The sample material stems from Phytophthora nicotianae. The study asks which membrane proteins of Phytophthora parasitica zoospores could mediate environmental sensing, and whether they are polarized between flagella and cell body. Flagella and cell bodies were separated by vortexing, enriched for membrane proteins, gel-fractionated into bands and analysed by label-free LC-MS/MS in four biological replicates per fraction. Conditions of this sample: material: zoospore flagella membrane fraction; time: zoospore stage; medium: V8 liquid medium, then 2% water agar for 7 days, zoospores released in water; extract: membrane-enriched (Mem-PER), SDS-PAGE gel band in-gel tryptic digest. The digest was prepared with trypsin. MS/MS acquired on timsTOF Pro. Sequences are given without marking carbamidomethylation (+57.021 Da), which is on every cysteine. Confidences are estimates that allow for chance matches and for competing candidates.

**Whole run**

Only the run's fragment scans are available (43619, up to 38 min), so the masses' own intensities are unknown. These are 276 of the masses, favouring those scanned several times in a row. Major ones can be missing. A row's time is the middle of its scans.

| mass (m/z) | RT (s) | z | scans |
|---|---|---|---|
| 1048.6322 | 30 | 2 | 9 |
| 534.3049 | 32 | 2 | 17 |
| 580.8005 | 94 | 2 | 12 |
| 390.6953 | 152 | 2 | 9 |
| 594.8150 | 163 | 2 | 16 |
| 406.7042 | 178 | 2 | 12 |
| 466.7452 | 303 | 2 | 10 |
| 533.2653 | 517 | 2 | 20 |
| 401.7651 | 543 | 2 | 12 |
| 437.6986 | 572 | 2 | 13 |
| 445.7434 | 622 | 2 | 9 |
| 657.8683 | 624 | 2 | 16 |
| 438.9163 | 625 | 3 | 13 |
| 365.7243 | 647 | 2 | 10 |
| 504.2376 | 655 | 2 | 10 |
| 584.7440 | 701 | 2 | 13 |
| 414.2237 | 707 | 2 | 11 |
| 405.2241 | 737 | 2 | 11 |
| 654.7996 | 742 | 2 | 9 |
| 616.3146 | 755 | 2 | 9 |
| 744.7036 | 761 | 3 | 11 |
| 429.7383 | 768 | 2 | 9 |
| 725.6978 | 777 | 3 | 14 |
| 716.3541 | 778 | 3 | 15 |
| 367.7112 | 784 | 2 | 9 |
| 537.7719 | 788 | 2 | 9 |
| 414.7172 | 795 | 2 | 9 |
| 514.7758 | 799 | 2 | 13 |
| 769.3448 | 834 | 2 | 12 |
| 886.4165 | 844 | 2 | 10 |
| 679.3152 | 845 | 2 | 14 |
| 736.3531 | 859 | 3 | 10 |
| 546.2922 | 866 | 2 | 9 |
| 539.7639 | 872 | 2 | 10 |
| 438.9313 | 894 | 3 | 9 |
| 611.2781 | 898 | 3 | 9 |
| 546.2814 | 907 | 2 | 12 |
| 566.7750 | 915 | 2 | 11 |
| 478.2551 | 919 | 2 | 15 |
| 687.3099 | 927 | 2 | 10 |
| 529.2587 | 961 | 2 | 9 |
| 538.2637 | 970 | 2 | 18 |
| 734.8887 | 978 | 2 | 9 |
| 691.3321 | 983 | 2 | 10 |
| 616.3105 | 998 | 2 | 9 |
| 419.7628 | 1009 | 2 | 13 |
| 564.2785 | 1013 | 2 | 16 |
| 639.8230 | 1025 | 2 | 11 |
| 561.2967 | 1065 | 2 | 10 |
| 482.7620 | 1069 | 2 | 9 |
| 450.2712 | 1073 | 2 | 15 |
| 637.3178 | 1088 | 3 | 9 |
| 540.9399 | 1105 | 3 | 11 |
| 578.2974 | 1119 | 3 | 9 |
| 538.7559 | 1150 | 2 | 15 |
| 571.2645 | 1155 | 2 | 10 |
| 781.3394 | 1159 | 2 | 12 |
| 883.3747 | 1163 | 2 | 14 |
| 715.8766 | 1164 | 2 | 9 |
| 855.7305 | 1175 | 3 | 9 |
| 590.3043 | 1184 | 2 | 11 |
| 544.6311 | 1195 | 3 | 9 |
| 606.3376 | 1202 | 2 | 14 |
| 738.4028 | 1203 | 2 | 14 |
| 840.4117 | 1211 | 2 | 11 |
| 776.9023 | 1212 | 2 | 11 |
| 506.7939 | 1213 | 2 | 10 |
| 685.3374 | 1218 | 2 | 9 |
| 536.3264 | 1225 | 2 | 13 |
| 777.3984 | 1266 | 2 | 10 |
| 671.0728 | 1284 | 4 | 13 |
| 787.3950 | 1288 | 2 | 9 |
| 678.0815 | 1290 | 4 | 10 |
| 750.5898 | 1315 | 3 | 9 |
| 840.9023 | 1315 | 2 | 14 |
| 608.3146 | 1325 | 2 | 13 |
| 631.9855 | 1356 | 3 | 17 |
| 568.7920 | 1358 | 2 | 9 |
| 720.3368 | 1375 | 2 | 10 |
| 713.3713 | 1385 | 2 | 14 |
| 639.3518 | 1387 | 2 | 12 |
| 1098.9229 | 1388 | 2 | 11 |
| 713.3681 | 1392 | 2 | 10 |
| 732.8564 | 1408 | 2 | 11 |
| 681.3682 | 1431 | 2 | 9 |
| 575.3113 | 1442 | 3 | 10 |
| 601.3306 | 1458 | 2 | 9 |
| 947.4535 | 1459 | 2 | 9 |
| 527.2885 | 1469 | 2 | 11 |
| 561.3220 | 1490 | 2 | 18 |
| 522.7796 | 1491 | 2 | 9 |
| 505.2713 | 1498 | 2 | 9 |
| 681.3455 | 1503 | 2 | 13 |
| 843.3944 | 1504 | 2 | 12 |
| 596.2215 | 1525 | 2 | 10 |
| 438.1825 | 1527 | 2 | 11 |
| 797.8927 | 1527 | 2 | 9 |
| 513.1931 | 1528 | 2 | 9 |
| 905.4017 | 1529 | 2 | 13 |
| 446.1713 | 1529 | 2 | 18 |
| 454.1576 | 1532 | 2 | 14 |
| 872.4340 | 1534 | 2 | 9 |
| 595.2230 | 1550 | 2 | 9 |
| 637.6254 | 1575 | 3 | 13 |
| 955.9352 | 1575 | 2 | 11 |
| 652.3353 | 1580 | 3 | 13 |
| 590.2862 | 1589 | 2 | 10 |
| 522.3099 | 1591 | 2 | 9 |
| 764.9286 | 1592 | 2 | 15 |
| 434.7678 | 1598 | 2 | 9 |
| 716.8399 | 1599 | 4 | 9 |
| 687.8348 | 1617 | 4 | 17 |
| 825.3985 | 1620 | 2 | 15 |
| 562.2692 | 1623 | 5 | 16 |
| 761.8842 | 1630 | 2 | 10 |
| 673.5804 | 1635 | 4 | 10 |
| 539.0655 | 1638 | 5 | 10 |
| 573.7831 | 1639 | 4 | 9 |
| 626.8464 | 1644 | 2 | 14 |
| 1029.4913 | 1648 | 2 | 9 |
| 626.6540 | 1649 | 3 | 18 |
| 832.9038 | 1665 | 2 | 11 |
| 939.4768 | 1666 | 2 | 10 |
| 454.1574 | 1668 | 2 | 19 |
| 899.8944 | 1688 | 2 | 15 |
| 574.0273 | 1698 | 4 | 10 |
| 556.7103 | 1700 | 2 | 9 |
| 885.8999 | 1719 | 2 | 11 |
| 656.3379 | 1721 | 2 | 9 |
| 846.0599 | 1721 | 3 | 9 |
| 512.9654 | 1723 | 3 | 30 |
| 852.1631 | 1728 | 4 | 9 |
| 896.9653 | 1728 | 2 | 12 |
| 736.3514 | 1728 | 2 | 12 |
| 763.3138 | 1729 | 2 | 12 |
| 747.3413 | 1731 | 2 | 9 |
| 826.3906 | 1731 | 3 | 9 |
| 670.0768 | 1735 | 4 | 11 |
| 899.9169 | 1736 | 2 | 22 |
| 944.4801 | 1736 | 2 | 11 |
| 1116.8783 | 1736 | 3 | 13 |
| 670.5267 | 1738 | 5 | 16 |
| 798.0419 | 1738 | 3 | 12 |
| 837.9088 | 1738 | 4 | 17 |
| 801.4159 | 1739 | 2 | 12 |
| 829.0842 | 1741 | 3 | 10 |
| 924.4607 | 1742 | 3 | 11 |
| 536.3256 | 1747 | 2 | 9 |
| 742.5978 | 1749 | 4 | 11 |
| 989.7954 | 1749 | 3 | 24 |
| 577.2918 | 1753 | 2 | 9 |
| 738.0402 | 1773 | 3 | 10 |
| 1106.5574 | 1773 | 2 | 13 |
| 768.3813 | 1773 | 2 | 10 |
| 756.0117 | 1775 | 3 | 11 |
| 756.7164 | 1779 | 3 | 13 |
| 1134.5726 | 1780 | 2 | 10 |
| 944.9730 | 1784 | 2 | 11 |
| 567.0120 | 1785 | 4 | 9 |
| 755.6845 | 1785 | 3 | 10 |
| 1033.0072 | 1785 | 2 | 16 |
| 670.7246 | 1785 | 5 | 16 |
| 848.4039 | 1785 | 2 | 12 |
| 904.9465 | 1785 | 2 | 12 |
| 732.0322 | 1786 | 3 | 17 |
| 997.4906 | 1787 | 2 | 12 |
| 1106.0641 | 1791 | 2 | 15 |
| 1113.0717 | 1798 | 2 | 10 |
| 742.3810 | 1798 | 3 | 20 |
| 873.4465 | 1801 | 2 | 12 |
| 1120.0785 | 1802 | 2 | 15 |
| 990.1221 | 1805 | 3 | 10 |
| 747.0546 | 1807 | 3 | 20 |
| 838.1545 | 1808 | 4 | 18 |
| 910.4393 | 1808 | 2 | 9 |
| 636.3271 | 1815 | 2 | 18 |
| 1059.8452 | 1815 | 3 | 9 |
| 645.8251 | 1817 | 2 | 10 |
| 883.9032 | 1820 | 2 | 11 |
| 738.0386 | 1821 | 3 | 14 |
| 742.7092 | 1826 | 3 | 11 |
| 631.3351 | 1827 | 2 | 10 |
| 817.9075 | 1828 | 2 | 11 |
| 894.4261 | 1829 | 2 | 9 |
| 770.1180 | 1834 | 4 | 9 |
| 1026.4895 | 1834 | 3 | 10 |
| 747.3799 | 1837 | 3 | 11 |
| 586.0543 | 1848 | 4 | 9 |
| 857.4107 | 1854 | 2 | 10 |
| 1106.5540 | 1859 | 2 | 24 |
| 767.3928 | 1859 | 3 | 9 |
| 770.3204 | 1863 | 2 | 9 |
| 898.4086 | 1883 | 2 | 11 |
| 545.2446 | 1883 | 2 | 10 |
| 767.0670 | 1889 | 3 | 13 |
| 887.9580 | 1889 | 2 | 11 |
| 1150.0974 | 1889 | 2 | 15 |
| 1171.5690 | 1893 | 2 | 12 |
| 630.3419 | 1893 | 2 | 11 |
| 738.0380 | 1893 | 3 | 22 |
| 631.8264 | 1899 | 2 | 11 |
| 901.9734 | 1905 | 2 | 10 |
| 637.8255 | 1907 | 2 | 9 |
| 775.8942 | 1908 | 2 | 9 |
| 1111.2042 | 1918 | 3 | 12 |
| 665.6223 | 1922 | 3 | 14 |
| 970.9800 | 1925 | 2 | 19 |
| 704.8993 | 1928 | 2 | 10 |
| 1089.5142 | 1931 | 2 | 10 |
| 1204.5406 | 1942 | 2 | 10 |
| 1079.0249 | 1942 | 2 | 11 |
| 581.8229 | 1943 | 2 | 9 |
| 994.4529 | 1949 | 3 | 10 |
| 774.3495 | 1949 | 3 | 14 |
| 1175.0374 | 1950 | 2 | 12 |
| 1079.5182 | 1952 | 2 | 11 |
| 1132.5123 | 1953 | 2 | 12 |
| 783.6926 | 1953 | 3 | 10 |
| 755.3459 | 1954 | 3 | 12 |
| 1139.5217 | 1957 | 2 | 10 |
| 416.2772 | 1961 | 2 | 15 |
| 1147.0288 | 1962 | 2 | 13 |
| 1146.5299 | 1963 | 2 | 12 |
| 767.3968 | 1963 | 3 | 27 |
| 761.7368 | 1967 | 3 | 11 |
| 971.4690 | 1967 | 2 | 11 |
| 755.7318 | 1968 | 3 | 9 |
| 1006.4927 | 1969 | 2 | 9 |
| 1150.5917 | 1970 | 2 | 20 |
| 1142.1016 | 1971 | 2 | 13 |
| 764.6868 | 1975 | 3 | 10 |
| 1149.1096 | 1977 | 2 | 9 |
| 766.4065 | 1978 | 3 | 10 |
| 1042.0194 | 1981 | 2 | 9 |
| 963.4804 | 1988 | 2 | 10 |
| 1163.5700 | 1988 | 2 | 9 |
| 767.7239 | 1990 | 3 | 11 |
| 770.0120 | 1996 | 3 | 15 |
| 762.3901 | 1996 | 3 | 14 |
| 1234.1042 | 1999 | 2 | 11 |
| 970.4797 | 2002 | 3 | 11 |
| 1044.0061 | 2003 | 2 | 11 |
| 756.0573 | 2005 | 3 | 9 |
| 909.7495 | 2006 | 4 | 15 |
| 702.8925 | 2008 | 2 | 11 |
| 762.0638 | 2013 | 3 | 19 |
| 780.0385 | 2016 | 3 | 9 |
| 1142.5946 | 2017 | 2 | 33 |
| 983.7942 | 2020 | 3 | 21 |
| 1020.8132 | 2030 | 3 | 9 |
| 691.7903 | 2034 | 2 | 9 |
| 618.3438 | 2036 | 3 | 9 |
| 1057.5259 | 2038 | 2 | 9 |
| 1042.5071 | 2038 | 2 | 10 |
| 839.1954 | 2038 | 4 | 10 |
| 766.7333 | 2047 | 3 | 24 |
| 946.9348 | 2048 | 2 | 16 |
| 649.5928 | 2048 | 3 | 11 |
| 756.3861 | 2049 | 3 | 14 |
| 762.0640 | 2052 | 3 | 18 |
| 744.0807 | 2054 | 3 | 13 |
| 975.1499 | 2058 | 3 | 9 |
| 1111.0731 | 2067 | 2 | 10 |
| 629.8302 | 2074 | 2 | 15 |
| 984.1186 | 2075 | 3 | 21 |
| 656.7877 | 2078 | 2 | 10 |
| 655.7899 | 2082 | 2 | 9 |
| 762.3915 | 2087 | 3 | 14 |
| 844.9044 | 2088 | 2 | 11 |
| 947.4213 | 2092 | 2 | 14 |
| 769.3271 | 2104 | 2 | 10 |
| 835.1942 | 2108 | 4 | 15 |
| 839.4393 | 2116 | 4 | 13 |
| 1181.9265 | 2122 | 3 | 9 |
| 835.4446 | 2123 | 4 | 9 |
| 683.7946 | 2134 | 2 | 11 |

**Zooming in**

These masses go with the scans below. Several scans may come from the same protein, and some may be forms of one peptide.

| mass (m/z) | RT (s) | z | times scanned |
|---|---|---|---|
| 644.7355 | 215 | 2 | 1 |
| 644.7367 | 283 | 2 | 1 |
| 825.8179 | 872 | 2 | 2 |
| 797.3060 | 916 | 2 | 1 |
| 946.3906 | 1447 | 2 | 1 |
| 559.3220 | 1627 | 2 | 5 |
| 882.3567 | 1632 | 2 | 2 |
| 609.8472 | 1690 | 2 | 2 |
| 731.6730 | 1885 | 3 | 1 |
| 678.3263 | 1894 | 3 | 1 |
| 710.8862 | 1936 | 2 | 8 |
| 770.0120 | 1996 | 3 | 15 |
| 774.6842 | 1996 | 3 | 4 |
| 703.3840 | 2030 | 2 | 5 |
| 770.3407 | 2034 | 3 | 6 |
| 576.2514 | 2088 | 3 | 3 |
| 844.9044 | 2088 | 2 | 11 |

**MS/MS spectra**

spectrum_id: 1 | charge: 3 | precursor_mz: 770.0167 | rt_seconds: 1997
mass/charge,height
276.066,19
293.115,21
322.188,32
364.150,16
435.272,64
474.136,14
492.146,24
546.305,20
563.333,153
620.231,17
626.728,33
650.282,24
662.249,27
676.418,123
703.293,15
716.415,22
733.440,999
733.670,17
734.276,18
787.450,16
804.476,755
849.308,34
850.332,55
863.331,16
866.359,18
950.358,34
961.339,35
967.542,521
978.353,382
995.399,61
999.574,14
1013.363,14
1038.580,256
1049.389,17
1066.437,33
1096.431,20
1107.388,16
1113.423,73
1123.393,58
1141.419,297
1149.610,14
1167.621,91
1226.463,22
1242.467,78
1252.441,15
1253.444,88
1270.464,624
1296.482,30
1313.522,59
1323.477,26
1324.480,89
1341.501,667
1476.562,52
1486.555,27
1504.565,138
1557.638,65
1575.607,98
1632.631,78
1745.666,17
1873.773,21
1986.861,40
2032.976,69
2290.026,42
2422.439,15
Assignments:
322.188 y2
435.272 y3
563.333 y4
676.418 y5
733.440 y6
804.476 y7
967.542 y8
1038.580 y9
1167.621 y10
2032.976 y17
276.066 b2
492.146 b4
620.231 b5
734.276 b6
849.308 b7
978.353 b8
1141.419 b9
1270.464 b10
1341.501 b11
1504.565 b12
1575.607 b13
1632.631 b14
1873.773 b16
1986.861 b17
546.305 y4-NH3
716.415 y6-NH3
787.450 y7-NH3
1149.610 y10-H2O
474.136 b4-H2O
961.339 b8-NH3
1123.393 b9-H2O
1252.441 b10-H2O
1253.444 b10-NH3
626.728 b10-H2O++
1323.477 b11-H2O
1324.480 b11-NH3
662.249 b11-H2O++
1486.555 b12-H2O
950.358 a8
1113.423 a9
1242.467 a10
1476.562 a12
293.115 internal EY
364.150 internal YEA
Top candidate: DCSEKNDEYEAYAGLQLFR
Chance of being right: 0.99
Protein: MARVEL domain-containing protein (L914_10627, W2N8Q4)

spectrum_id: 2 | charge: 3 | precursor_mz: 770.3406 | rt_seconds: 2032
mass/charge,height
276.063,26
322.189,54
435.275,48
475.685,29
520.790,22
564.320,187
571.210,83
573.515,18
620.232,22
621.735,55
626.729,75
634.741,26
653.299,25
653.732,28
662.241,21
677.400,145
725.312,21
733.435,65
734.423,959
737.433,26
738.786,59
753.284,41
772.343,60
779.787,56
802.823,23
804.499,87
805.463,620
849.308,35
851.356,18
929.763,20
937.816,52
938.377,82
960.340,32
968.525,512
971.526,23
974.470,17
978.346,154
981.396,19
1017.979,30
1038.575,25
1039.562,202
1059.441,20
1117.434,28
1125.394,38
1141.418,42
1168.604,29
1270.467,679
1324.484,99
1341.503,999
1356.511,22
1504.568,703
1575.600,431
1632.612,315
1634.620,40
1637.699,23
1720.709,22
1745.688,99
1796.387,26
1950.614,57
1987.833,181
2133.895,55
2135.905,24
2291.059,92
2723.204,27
Against scan 1, the neutral mass is about 0.97 Da heavier. Shared peaks include scan 1's b9, b10, b11, b12, b13, b14, y2 and y3. Moved by the same mass: that scan's b17 to 1987.833, y5 to 677.400, y6 to 734.423, y7 to 805.463, y8 to 968.525.
Assignments:
322.189 y2
435.275 y3
564.320 y4
677.400 y5
734.423 y6
805.463 y7
968.525 y8
1039.562 y9
1168.604 y10
276.063 b2
620.232 b5
849.308 b7
978.346 b8
1141.418 b9
571.210 b9++
1270.467 b10
1341.503 b11
1504.568 b12
1575.600 b13
1632.612 b14
1745.688 b15
1987.833 b17
960.340 b8-H2O
626.729 b10-H2O++
1324.484 b11-NH3
662.241 b11-H2O++
779.787 b13-NH3++
1059.441 b18-NH3++
Top candidate: DCSEKNDEYEAYAGLQ[Deamidated]LFR
Chance of being right: 0.99
Protein: MARVEL domain-containing protein (L914_10627, W2N8Q4)

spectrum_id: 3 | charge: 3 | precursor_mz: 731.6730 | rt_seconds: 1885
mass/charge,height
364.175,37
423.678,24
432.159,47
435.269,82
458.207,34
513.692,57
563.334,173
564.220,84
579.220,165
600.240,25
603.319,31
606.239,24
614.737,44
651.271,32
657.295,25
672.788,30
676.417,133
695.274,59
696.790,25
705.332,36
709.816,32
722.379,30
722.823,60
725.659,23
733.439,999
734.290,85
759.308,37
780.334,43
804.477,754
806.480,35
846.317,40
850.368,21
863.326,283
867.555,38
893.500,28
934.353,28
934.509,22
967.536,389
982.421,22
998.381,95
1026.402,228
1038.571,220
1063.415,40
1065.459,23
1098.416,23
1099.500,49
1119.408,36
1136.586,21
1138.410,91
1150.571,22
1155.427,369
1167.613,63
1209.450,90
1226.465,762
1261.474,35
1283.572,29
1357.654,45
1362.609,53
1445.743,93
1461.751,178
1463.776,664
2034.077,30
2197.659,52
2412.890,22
Relative to scan 1, the neutral mass is about 115.03 Da lighter. The peaks in common include that scan's y3, y4, y5, y6, y7, y8, y9 and y10. Moved by the same mass: scan 1's b7 to 734.290 (b6 here), b8 to 863.326 (b7 here), b9 to 1026.402 (b8 here), b10 to 1155.427 (b9 here), b11 to 1226.465 (b10 here).
Assignments:
435.269 y3
563.334 y4
676.417 y5
733.439 y6
804.477 y7
967.536 y8
1038.571 y9
1167.613 y10
734.290 b6
863.326 b7
432.159 b7++
1026.402 b8
513.692 b8++
1155.427 b9
1226.465 b10
695.274 b11++
759.308 b13++
1150.571 y10-NH3
1138.410 b9-NH3
1209.450 b10-NH3
725.659 p-H2O+++
Top candidate: CSEKNDEYEAYAGLQLFR
Chance of being right: 0.99
Protein: MARVEL domain-containing protein (L914_10627, W2N8Q4)

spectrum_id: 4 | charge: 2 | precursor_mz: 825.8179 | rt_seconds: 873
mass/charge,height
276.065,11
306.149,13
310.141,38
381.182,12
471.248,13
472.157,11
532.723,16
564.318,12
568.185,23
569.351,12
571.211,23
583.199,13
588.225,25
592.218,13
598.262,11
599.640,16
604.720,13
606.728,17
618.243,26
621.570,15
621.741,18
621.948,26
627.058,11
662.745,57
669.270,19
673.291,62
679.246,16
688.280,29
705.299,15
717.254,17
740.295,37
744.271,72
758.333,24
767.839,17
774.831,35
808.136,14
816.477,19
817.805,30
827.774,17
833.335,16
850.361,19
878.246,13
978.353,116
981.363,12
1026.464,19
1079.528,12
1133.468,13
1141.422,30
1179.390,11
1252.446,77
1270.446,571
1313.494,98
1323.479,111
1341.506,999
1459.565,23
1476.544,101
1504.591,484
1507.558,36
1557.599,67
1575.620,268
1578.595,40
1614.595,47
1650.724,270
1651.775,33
Compared with scan 1, this peptide measures about 657.41 Da lighter. Recurring here: that scan's b2, b8, b9, b10, b11, b12 and b13. Moved by the same mass: scan 1's y8 to 310.141 (y3 here), y9 to 381.182 (y4 here).
Assignments:
310.141 y3
381.182 y4
673.291 y6
688.280 y12++
276.065 b2
978.353 b8
1141.422 b9
571.211 b9++
1270.446 b10
1341.506 b11
1504.591 b12
1575.620 b13
717.254 b6-NH3
1252.446 b10-H2O
1323.479 b11-H2O
662.745 b11-NH3++
744.271 b12-NH3++
1557.599 b13-H2O
306.149 internal AYA
Top candidate: DCSEKNDEYEAYAG
Chance of being right: 0.80
Protein: MARVEL domain-containing protein (L914_10627, W2N8Q4), if the peptide is right

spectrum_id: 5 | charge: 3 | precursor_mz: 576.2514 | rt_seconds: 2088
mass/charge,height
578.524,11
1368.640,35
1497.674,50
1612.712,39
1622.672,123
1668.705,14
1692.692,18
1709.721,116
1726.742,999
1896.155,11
Assignments:
1368.640 y11
1497.674 y12
1612.712 y13
1726.742 p
Top candidate: NDEYEAYAGLQLFR plus a calcium ion in place of two protons (+37.947 Da), site not determined
Chance of being right: 0.35
Protein: MARVEL domain-containing protein (L914_10627, W2N8Q4), if the peptide is right

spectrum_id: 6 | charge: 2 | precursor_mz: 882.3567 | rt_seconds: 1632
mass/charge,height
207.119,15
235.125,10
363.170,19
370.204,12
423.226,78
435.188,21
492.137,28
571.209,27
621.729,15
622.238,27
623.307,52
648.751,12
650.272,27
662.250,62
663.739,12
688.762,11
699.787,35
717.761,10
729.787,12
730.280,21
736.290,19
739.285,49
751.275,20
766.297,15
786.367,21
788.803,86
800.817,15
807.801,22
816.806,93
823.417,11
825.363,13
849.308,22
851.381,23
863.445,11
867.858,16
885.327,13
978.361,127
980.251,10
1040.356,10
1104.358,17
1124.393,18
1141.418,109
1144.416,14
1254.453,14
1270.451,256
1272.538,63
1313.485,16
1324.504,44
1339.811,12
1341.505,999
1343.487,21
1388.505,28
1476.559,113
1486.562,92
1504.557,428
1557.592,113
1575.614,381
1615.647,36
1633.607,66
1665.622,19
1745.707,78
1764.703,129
Relative to scan 1, this peptide measures about 544.33 Da lighter. Shared peaks include scan 1's b4, b7, b8, b9, b10, b11, b12 and b13. Shifted by that mass: scan 1's y10 to 623.307 (y6 here).
Assignments:
423.226 y4
623.307 y6
786.367 y7
492.137 b4
849.308 b7
978.361 b8
1141.418 b9
571.209 b9++
1270.451 b10
1341.505 b11
1504.557 b12
1575.614 b13
816.806 b14++
1124.393 b9-NH3
662.250 b11-H2O++
1486.562 b12-H2O
1557.592 b13-H2O
807.801 b14-H2O++
1476.559 a12
363.170 internal AYAG
435.188 internal EAYA
Top candidate: DCSEKNDEYEAYAGL
Chance of being right: 0.99
Protein: MARVEL domain-containing protein (L914_10627, W2N8Q4)

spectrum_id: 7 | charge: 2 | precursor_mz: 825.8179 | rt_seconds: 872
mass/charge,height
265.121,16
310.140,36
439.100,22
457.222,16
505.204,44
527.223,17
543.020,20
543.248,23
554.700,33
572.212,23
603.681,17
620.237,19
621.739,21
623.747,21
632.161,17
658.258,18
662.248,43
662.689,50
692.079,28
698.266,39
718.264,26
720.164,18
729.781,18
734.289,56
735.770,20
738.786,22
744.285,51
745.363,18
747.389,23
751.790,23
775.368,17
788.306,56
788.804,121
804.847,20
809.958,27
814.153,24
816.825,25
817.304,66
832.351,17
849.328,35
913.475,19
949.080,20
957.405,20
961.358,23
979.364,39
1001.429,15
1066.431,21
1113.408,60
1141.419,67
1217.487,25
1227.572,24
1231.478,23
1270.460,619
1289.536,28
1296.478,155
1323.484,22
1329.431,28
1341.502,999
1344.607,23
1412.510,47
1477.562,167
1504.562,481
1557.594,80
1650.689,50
Against scan 6, the neutral mass is about 113.08 Da lighter. Shared peaks include that scan's b9, b10, b11 and b12. Shifted by that mass: scan 6's y4 to 310.140 (y3 here).
Assignments:
310.140 y3
620.237 b5
734.289 b6
1141.419 b9
1270.460 b10
1341.502 b11
1504.562 b12
788.306 b13++
1323.484 b11-H2O
662.248 b11-H2O++
1557.594 b13-H2O
816.825 p-H2O++
817.304 p-NH3++
Top candidate: DCSEKNDEYEAYAG
Chance of being right: 0.99
Protein: MARVEL domain-containing protein (L914_10627, W2N8Q4)

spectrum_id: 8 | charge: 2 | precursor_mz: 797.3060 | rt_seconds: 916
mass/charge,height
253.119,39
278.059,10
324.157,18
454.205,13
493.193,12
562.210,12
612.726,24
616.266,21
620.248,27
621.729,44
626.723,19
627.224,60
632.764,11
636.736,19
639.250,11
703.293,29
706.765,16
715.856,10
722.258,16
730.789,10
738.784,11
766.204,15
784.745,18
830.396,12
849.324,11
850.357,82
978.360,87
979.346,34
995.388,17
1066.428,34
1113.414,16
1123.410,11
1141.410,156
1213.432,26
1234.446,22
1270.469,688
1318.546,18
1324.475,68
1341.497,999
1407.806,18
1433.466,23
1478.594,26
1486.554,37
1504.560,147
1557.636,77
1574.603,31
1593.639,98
Against scan 7, the neutral mass is about 57.02 Da lighter. Recurring here: that scan's b5, b9, b10, b11 and b12. Moved by the same mass: that scan's y3 to 253.119 (y2 here).
Assignments:
253.119 y2
324.157 y3
616.266 y5
1318.546 y11
1478.594 y12
620.248 b5
849.324 b7
978.360 b8
1141.410 b9
1270.469 b10
1341.497 b11
1504.560 b12
730.789 y12-H2O++
1123.410 b9-H2O
562.210 b9-H2O++
626.723 b10-H2O++
627.224 b10-NH3++
1324.475 b11-NH3
1486.554 b12-H2O
1113.414 a9
493.193 internal EYEA
Top candidate: DCSEKNDEYEAYA
Chance of being right: 0.99
Protein: MARVEL domain-containing protein (L914_10627, W2N8Q4)

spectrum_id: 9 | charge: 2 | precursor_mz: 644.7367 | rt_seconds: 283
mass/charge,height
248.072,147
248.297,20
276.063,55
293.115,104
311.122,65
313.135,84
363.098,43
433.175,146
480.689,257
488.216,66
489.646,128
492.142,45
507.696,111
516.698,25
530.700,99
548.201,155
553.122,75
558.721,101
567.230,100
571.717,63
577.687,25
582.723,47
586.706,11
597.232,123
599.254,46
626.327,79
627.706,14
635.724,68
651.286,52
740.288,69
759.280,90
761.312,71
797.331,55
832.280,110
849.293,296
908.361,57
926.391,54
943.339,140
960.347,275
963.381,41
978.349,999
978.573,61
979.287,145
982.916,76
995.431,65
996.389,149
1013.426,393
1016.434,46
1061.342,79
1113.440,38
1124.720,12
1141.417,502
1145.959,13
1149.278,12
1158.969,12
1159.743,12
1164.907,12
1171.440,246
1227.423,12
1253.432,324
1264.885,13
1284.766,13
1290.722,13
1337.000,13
Relative to scan 8, the neutral mass is about 305.14 Da lighter. Recurring here: that scan's b8 and b9. Moved by the same mass: scan 8's y5 to 311.122 (y2 here), y11 to 1013.426 (y8 here).
Assignments:
311.122 y2
797.331 y6
926.391 y7
1013.426 y8
276.063 b2
363.098 b3
492.142 b4
849.293 b7
978.349 b8
1141.417 b9
293.115 y2-H2O
908.361 y7-H2O
996.389 y8-NH3
832.280 b7-NH3
960.347 b8-H2O
248.072 a2
635.724 p-H2O++
Top candidate: DCSEKNDEYE
Chance of being right: 0.99
Protein: MARVEL domain-containing protein (L914_10627, W2N8Q4)

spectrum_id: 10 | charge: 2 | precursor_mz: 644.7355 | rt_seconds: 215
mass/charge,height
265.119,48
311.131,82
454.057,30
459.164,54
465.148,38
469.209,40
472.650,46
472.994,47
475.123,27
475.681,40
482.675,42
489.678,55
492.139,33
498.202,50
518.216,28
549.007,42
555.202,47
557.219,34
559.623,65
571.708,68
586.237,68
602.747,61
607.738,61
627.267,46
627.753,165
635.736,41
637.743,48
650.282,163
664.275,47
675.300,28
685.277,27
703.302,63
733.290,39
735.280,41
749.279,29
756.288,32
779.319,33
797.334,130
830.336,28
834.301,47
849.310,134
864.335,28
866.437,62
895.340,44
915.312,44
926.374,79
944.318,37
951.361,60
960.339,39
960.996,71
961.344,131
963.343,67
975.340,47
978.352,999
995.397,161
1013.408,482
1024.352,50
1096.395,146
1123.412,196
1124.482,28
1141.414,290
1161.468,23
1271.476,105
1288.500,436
Same precursor as scan 9. The peaks in common include scan 9's b4, b7, b8, b9, y6, y7 and y8.
Assignments:
555.202 y4
797.334 y6
926.374 y7
1013.408 y8
492.139 b4
849.310 b7
978.352 b8
489.678 b8++
1141.414 b9
779.319 y6-H2O
995.397 y8-H2O
498.202 y8-H2O++
960.339 b8-H2O
1123.412 b9-H2O
635.736 p-H2O++
Top candidate: DCSEKNDEYE
Chance of being right: 0.99
Protein: MARVEL domain-containing protein (L914_10627, W2N8Q4)

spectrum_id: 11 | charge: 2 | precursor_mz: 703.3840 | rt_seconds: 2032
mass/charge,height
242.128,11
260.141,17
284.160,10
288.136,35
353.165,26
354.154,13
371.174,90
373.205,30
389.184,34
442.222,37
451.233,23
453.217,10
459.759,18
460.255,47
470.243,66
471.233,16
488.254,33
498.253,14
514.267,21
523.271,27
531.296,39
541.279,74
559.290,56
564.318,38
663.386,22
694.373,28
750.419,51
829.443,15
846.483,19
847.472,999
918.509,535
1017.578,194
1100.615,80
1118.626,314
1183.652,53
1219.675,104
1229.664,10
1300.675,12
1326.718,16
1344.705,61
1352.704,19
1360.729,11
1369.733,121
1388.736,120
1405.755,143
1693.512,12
Assignments:
451.233 y3
564.318 y4
663.386 y5
750.419 y6
847.472 y7
918.509 y8
459.759 y8++
1017.578 y9
1118.626 y10
1219.675 y11
288.136 b2
389.184 b3
488.254 b4
559.290 b5
1100.615 y10-H2O
371.174 b3-H2O
470.243 b4-H2O
541.279 b5-H2O
260.141 a2
460.255 a4
531.296 a5
694.373 p-H2O++
1405.755 p
284.160 internal PSV
Top candidate: WTTVAPSVLFQ[Deamidated]R
Chance of being right: 0.98
Protein: MARVEL domain-containing protein (L914_10627, W2N8Q4)

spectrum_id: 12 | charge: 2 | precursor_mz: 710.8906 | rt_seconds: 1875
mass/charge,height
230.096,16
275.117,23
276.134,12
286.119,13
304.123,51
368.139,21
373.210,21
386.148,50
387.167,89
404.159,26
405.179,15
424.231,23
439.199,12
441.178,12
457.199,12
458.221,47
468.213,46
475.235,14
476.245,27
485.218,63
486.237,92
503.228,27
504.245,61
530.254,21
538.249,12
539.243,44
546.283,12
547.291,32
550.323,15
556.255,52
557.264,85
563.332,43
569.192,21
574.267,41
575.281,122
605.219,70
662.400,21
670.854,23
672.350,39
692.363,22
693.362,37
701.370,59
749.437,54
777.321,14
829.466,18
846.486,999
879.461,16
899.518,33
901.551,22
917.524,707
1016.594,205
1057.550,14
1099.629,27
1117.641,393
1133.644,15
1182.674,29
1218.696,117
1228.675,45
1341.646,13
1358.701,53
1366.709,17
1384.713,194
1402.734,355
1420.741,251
Assignments:
563.332 y4
662.400 y5
749.437 y6
846.486 y7
917.524 y8
1016.594 y9
1117.641 y10
1218.696 y11
405.179 b3
504.245 b4
575.281 b5
829.466 y7-NH3
899.518 y8-H2O
1099.629 y10-H2O
550.323 y10-H2O++
286.119 b2-H2O
387.167 b3-H2O
486.237 b4-H2O
276.134 a2
547.291 a5
373.210 internal TTVA
Top candidate: W[Oxidation]TTVAPSVLFQR
Chance of being right: 0.90
Protein: MARVEL domain-containing protein (L914_10627, W2N8Q4)

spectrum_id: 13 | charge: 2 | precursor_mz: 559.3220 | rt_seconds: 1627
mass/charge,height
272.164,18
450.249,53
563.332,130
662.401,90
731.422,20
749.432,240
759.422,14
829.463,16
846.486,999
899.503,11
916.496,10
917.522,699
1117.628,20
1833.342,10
Relative to scan 12, this peptide measures about 303.14 Da lighter. Recurring here: scan 12's y4, y5, y6, y7 and y8.
Assignments:
450.249 y3
563.332 y4
662.401 y5
749.432 y6
846.486 y7
917.522 y8
272.164 b3
731.422 y6-H2O
829.463 y7-NH3
Top candidate: TVAPSVLFQR
Chance of being right: 0.99
Protein: MARVEL domain-containing protein (L914_10627, W2N8Q4)

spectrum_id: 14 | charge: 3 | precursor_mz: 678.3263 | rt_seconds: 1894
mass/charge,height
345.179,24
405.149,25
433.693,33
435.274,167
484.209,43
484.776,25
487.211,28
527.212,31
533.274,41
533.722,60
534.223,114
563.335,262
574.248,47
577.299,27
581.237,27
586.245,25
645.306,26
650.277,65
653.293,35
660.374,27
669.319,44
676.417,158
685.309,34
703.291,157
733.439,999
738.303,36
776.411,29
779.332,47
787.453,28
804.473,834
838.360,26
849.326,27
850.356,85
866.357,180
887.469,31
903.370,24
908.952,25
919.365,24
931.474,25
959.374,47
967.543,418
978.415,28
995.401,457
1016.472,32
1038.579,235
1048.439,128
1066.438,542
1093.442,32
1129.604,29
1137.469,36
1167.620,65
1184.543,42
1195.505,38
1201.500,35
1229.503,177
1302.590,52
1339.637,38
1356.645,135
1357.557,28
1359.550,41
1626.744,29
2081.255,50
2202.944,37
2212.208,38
Against scan 3, the neutral mass is about 160.04 Da lighter. Shared peaks include that scan's y3, y4, y5, y6, y7, y8, y9 and y10. Moved by the same mass: that scan's b6 to 574.248 (b5 here), b7 to 703.291 (b6 here), b8 to 866.357 (b7 here), b9 to 995.401 (b8 here), b10 to 1066.438 (b9 here).
Assignments:
435.274 y3
563.335 y4
676.417 y5
733.439 y6
804.473 y7
967.543 y8
1038.579 y9
1167.620 y10
908.952 y15++
345.179 b3
574.248 b5
703.291 b6
866.357 b7
995.401 b8
1066.438 b9
533.722 b9++
1229.503 b10
1357.557 b12
787.453 y7-NH3
849.326 b7-NH3
838.360 a7
1201.500 a10
Top candidate: SEKNDEYEAYAGLQLFR
Chance of being right: 0.99
Protein: MARVEL domain-containing protein (L914_10627, W2N8Q4)

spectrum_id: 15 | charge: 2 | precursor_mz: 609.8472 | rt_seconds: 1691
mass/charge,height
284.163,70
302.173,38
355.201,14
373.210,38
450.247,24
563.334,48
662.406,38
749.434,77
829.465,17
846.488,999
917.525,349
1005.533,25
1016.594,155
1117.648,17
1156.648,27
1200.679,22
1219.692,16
Relative to scan 13, the neutral mass is about 101.05 Da heavier. The peaks in common include that scan's y3, y4, y5, y6, y7 and y8. Shifted by that mass: that scan's b3 to 373.210 (b4 here).
Assignments:
450.247 y3
563.334 y4
662.406 y5
749.434 y6
846.488 y7
917.525 y8
1016.594 y9
1117.648 y10
302.173 b3
373.210 b4
829.465 y7-NH3
284.163 b3-H2O
355.201 b4-H2O
Top candidate: TTVAPSVLFQR
Chance of being right: 0.99
Protein: MARVEL domain-containing protein (L914_10627, W2N8Q4)

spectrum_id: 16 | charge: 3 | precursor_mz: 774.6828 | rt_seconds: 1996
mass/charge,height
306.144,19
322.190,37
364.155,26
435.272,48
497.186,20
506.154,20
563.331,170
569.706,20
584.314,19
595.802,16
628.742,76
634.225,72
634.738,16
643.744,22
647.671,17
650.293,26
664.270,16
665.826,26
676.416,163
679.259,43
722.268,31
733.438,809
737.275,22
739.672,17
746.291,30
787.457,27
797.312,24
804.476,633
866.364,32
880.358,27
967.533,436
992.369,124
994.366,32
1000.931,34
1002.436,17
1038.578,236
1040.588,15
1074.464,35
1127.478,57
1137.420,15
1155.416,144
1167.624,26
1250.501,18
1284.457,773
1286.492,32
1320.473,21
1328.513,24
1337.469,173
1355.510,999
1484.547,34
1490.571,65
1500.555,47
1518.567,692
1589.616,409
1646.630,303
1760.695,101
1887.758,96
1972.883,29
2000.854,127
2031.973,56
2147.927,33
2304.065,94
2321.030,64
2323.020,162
Assignments:
322.190 y2
435.272 y3
563.331 y4
676.416 y5
733.438 y6
804.476 y7
967.533 y8
1038.578 y9
1167.624 y10
584.314 y10++
506.154 b4
992.369 b8
1155.416 b9
1284.457 b10
1355.510 b11
1518.567 b12
1589.616 b13
1646.630 b14
880.358 b15++
1887.758 b16
2000.854 b17
1000.931 b17++
2147.927 b18
1074.464 b18++
787.457 y7-NH3
1137.420 b9-H2O
569.706 b9-NH3++
634.225 b10-NH3++
1500.555 b12-H2O
1490.571 a12
306.144 internal AYA
Top candidate: DCSE[Methyl]KNDEYEAYAGLQLFR
Chance of being right: 0.45
Could also be: D[Methyl]CSEKNDEYEAYAGLQLFR (confidence 0.30); DCSEKNDE[Methyl]YEAYAGLQLFR (confidence 0.05)
Protein: MARVEL domain-containing protein (L914_10627, W2N8Q4), if the peptide is right

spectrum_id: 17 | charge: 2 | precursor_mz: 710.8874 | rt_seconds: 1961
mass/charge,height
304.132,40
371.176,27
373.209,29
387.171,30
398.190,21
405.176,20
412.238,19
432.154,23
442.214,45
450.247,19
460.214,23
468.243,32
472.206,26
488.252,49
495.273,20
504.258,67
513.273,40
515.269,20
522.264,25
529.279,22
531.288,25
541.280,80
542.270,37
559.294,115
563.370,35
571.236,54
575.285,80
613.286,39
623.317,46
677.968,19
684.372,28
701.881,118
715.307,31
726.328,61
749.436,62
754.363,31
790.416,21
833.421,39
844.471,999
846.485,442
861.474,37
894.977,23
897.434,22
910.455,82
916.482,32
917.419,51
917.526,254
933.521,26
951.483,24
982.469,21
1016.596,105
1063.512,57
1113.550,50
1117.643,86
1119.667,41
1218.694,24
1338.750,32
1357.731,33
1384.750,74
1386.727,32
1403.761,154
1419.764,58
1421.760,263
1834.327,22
The same precursor as scan 12. Shared peaks include that scan's b3, b5, y6, y7, y8, y9, y10 and y11.
Assignments:
450.247 y3
749.436 y6
846.485 y7
917.526 y8
1016.596 y9
1117.643 y10
1218.694 y11
304.132 b2
405.176 b3
575.285 b5
387.171 b3-H2O
701.881 p-H2O++
373.209 internal TTVA
Top candidate: W[Oxidation]TTVAPSVLFQR
Chance of being right: 0.90
Protein: MARVEL domain-containing protein (L914_10627, W2N8Q4)

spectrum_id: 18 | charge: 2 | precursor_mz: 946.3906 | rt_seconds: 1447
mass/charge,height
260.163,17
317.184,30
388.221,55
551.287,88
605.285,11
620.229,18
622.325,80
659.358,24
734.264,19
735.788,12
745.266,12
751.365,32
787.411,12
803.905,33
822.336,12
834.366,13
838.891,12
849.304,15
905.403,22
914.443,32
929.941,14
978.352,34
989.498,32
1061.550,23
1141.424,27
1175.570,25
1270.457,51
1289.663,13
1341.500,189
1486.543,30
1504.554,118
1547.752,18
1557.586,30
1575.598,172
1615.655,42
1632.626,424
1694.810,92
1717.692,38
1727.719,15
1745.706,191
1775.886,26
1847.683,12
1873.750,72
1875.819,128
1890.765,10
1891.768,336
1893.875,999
Compared with scan 6, this peptide measures about 128.07 Da heavier. Recurring here: scan 6's b7, b8, b9, b10, b11, b12 and b13. Moved by the same mass: scan 6's y4 to 551.287 (y5 here), y6 to 751.365 (y7 here), y7 to 914.443 (y8 here).
Assignments:
260.163 y2
317.184 y3
388.221 y4
551.287 y5
622.325 y6
751.365 y7
914.443 y8
620.229 b5
849.304 b7
978.352 b8
1141.424 b9
1270.457 b10
1341.500 b11
1504.554 b12
1575.598 b13
1632.626 b14
1745.706 b15
605.285 y6-NH3
1486.543 b12-H2O
1557.586 b13-H2O
1727.719 b15-H2O
1891.768 p
Top candidate: DCSEKNDEYEAYAGLQ
Chance of being right: 0.99
Protein: MARVEL domain-containing protein (L914_10627, W2N8Q4)

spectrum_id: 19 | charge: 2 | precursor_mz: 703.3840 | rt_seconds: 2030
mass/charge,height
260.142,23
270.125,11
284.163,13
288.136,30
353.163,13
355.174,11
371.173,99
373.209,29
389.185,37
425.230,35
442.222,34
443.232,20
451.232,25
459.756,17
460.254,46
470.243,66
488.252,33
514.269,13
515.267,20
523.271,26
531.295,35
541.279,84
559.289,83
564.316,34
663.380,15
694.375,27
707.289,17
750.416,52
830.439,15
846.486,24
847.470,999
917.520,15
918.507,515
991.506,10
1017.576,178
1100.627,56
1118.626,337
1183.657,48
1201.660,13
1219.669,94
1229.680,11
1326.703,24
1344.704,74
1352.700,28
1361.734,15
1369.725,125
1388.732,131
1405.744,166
Same precursor as scan 11 and at about the same time. The peaks in common include scan 11's y5, y6, y7, y8, y8++, y9, y10 and y11.
Assignments:
451.232 y3
564.316 y4
663.380 y5
750.416 y6
847.470 y7
918.507 y8
459.756 y8++
1017.576 y9
1118.626 y10
1219.669 y11
288.136 b2
389.185 b3
488.252 b4
559.289 b5
830.439 y7-NH3
1201.660 y11-H2O
270.125 b2-H2O
371.173 b3-H2O
470.243 b4-H2O
541.279 b5-H2O
260.142 a2
460.254 a4
531.295 a5
694.375 p-H2O++
1405.744 p
284.163 internal PSV
373.209 internal TTVA
Top candidate: WTTVAPSVLFQ[Deamidated]R
Chance of being right: 0.98
Protein: MARVEL domain-containing protein (L914_10627, W2N8Q4)

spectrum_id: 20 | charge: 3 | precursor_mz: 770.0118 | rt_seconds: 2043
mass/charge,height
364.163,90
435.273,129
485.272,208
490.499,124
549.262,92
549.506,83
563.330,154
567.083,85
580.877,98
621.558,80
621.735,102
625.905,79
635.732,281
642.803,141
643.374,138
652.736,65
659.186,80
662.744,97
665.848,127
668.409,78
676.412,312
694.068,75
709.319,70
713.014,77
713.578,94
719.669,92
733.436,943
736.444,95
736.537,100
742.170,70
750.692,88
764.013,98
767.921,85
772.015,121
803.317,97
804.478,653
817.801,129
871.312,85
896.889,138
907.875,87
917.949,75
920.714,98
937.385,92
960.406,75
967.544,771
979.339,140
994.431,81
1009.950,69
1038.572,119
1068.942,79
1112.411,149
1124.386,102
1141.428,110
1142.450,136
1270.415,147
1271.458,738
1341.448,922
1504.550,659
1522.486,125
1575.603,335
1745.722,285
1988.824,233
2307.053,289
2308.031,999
The same precursor as scan 1. Shared peaks include scan 1's b13, y3, y4, y5, y6, y7, y8 and y9.
Assignments:
435.273 y3
563.330 y4
676.412 y5
733.436 y6
804.478 y7
967.544 y8
1038.572 y9
665.848 y11++
1141.428 b9
635.732 b10++
1504.550 b12
1575.603 b13
1745.722 b15
937.385 b16++
1124.386 b9-NH3
662.744 b11-NH3++
764.013 p-H2O+++
2308.031 p
Top candidate: DCSEKNDEYEAYAGLQLFR
Chance of being right: 0.99
Protein: MARVEL domain-containing protein (L914_10627, W2N8Q4)

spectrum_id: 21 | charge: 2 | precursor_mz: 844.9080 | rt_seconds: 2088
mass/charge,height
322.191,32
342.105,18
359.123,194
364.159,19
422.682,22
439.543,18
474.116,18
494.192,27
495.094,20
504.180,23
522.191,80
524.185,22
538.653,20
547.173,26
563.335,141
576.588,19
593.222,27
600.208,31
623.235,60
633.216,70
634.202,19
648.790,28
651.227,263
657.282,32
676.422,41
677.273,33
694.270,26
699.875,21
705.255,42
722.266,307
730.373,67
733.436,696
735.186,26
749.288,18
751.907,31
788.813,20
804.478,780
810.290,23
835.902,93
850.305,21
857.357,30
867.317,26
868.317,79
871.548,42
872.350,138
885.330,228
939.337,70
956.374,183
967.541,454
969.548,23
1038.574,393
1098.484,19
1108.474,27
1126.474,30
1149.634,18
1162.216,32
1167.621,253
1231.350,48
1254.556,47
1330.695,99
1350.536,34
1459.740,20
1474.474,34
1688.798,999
Against scan 14, the neutral mass is about 344.16 Da lighter. Recurring here: that scan's y4, y5, y6, y7, y8, y9 and y10. Shifted by that mass: scan 14's b7 to 522.191 (b4 here), b9 to 722.266 (b6 here), b10 to 885.330 (b7 here).
Assignments:
322.191 y2
563.335 y4
676.422 y5
733.436 y6
804.478 y7
967.541 y8
1038.574 y9
1167.621 y10
1330.695 y11
1459.740 y12
730.373 y12++
359.123 b3
522.191 b4
651.227 b5
722.266 b6
885.330 b7
956.374 b8
1126.474 b10
1254.556 b11
1149.634 y10-H2O
504.180 b4-H2O
633.216 b5-H2O
634.202 b5-NH3
705.255 b6-NH3
867.317 b7-H2O
868.317 b7-NH3
939.337 b8-NH3
1108.474 b10-H2O
494.192 a4
623.235 a5
694.270 a6
1098.484 a10
835.902 p-H2O++
1688.798 p
Top candidate: NDEYEAYAGLQLFR
Chance of being right: 0.99
Protein: MARVEL domain-containing protein (L914_10627, W2N8Q4)

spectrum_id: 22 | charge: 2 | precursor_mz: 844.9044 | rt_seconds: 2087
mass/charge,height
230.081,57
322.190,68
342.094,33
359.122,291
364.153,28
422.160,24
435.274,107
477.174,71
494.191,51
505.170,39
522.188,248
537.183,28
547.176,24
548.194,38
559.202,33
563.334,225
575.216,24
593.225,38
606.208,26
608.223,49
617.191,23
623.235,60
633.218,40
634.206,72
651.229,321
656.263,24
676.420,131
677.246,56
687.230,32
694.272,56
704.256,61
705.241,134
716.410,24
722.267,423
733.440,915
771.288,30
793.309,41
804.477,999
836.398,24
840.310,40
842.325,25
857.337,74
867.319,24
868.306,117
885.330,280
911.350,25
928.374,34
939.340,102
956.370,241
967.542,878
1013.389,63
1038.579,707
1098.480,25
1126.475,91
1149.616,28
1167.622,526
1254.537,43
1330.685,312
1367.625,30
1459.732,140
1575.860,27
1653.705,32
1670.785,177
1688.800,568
Same precursor as scan 21 and at about the same time. Recurring here: that scan's y5, y6, y7, y8, y9, y10, y11 and y12.
Assignments:
322.190 y2
435.274 y3
563.334 y4
676.420 y5
733.440 y6
804.477 y7
967.542 y8
1038.579 y9
1167.622 y10
1330.685 y11
1459.732 y12
230.081 b2
359.122 b3
522.188 b4
651.229 b5
722.267 b6
885.330 b7
956.370 b8
1013.389 b9
1126.475 b10
1254.537 b11
1367.625 b12
716.410 y6-NH3
1149.616 y10-H2O
342.094 b3-NH3
633.218 b5-H2O
634.206 b5-NH3
704.256 b6-H2O
705.241 b6-NH3
867.319 b7-H2O
868.306 b7-NH3
939.340 b8-NH3
494.191 a4
623.235 a5
694.272 a6
857.337 a7
928.374 a8
1098.480 a10
836.398 p-NH3++
1688.800 p
364.153 internal YEA
422.160 internal EYE
537.183 internal DEYE
Top candidate: NDEYEAYAGLQLFR
Chance of being right: 0.99
Protein: MARVEL domain-containing protein (L914_10627, W2N8Q4)

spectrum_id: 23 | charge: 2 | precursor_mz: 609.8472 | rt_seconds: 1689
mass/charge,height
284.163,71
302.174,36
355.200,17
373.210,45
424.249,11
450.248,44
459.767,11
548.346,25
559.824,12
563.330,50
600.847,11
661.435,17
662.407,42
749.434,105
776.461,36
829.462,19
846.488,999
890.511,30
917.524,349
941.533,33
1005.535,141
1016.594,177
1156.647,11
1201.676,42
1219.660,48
The same precursor as scan 15 and at about the same time. Recurring here: that scan's b4, y3, y4, y5, y6, y7, y8 and y9.
Assignments:
450.248 y3
563.330 y4
662.407 y5
749.434 y6
846.488 y7
917.524 y8
1016.594 y9
302.174 b3
373.210 b4
829.462 y7-NH3
284.163 b3-H2O
355.200 b4-H2O
600.847 p-H2O++
Top candidate: TTVAPSVLFQR
Chance of being right: 0.99
Protein: MARVEL domain-containing protein (L914_10627, W2N8Q4)

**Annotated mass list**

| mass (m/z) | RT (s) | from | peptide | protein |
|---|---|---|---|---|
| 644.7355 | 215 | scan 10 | DCSEKNDEYE | MARVEL domain-containing protein (W2N8Q4) |
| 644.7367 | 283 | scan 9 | DCSEKNDEYE | MARVEL domain-containing protein (W2N8Q4) |
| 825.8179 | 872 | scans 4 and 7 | DCSEKNDEYEAYAG | MARVEL domain-containing protein (W2N8Q4) |
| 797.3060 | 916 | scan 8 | DCSEKNDEYEAYA | MARVEL domain-containing protein (W2N8Q4) |
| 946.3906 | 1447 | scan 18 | DCSEKNDEYEAYAGLQ | MARVEL domain-containing protein (W2N8Q4) |
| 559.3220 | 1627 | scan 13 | TVAPSVLFQR | MARVEL domain-containing protein (W2N8Q4) |
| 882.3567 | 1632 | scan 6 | DCSEKNDEYEAYAGL | MARVEL domain-containing protein (W2N8Q4) |
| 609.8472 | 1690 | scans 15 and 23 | TTVAPSVLFQR | MARVEL domain-containing protein (W2N8Q4) |
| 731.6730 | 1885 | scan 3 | CSEKNDEYEAYAGLQLFR | MARVEL domain-containing protein (W2N8Q4) |
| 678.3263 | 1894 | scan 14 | SEKNDEYEAYAGLQLFR | MARVEL domain-containing protein (W2N8Q4) |
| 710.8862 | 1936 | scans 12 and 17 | W[Oxidation]TTVAPSVLFQR | MARVEL domain-containing protein (W2N8Q4) |
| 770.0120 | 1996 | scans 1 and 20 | DCSEKNDEYEAYAGLQLFR | MARVEL domain-containing protein (W2N8Q4) |
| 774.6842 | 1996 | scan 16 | DCSE[Methyl]KNDEYEAYAGLQLFR (only a guess) | MARVEL domain-containing protein (W2N8Q4), if the peptide is right |
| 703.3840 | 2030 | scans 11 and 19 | WTTVAPSVLFQ[Deamidated]R | MARVEL domain-containing protein (W2N8Q4) |
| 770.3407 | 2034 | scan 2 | DCSEKNDEYEAYAGLQ[Deamidated]LFR | MARVEL domain-containing protein (W2N8Q4) |
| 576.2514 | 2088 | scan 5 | NDEYEAYAGLQLFR and a calcium ion in place of two protons (+37.947 Da), position not fixed by the fragments (only a guess) | MARVEL domain-containing protein (W2N8Q4), if the peptide is right |
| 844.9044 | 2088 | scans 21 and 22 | NDEYEAYAGLQLFR | MARVEL domain-containing protein (W2N8Q4) |

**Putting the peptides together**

- Scans 1, 2, 3, 6, 7, 8, 9, 10, 11, 12, 13, 14, 15, 17, 18, 19, 20, 21, 22 and 23: 12 peptides of MARVEL domain-containing protein (L914_10627, W2N8Q4). These scans cover residues 68-79 and 104-122 of its 357 residues. Scans 4, 5 and 16 may belong here too.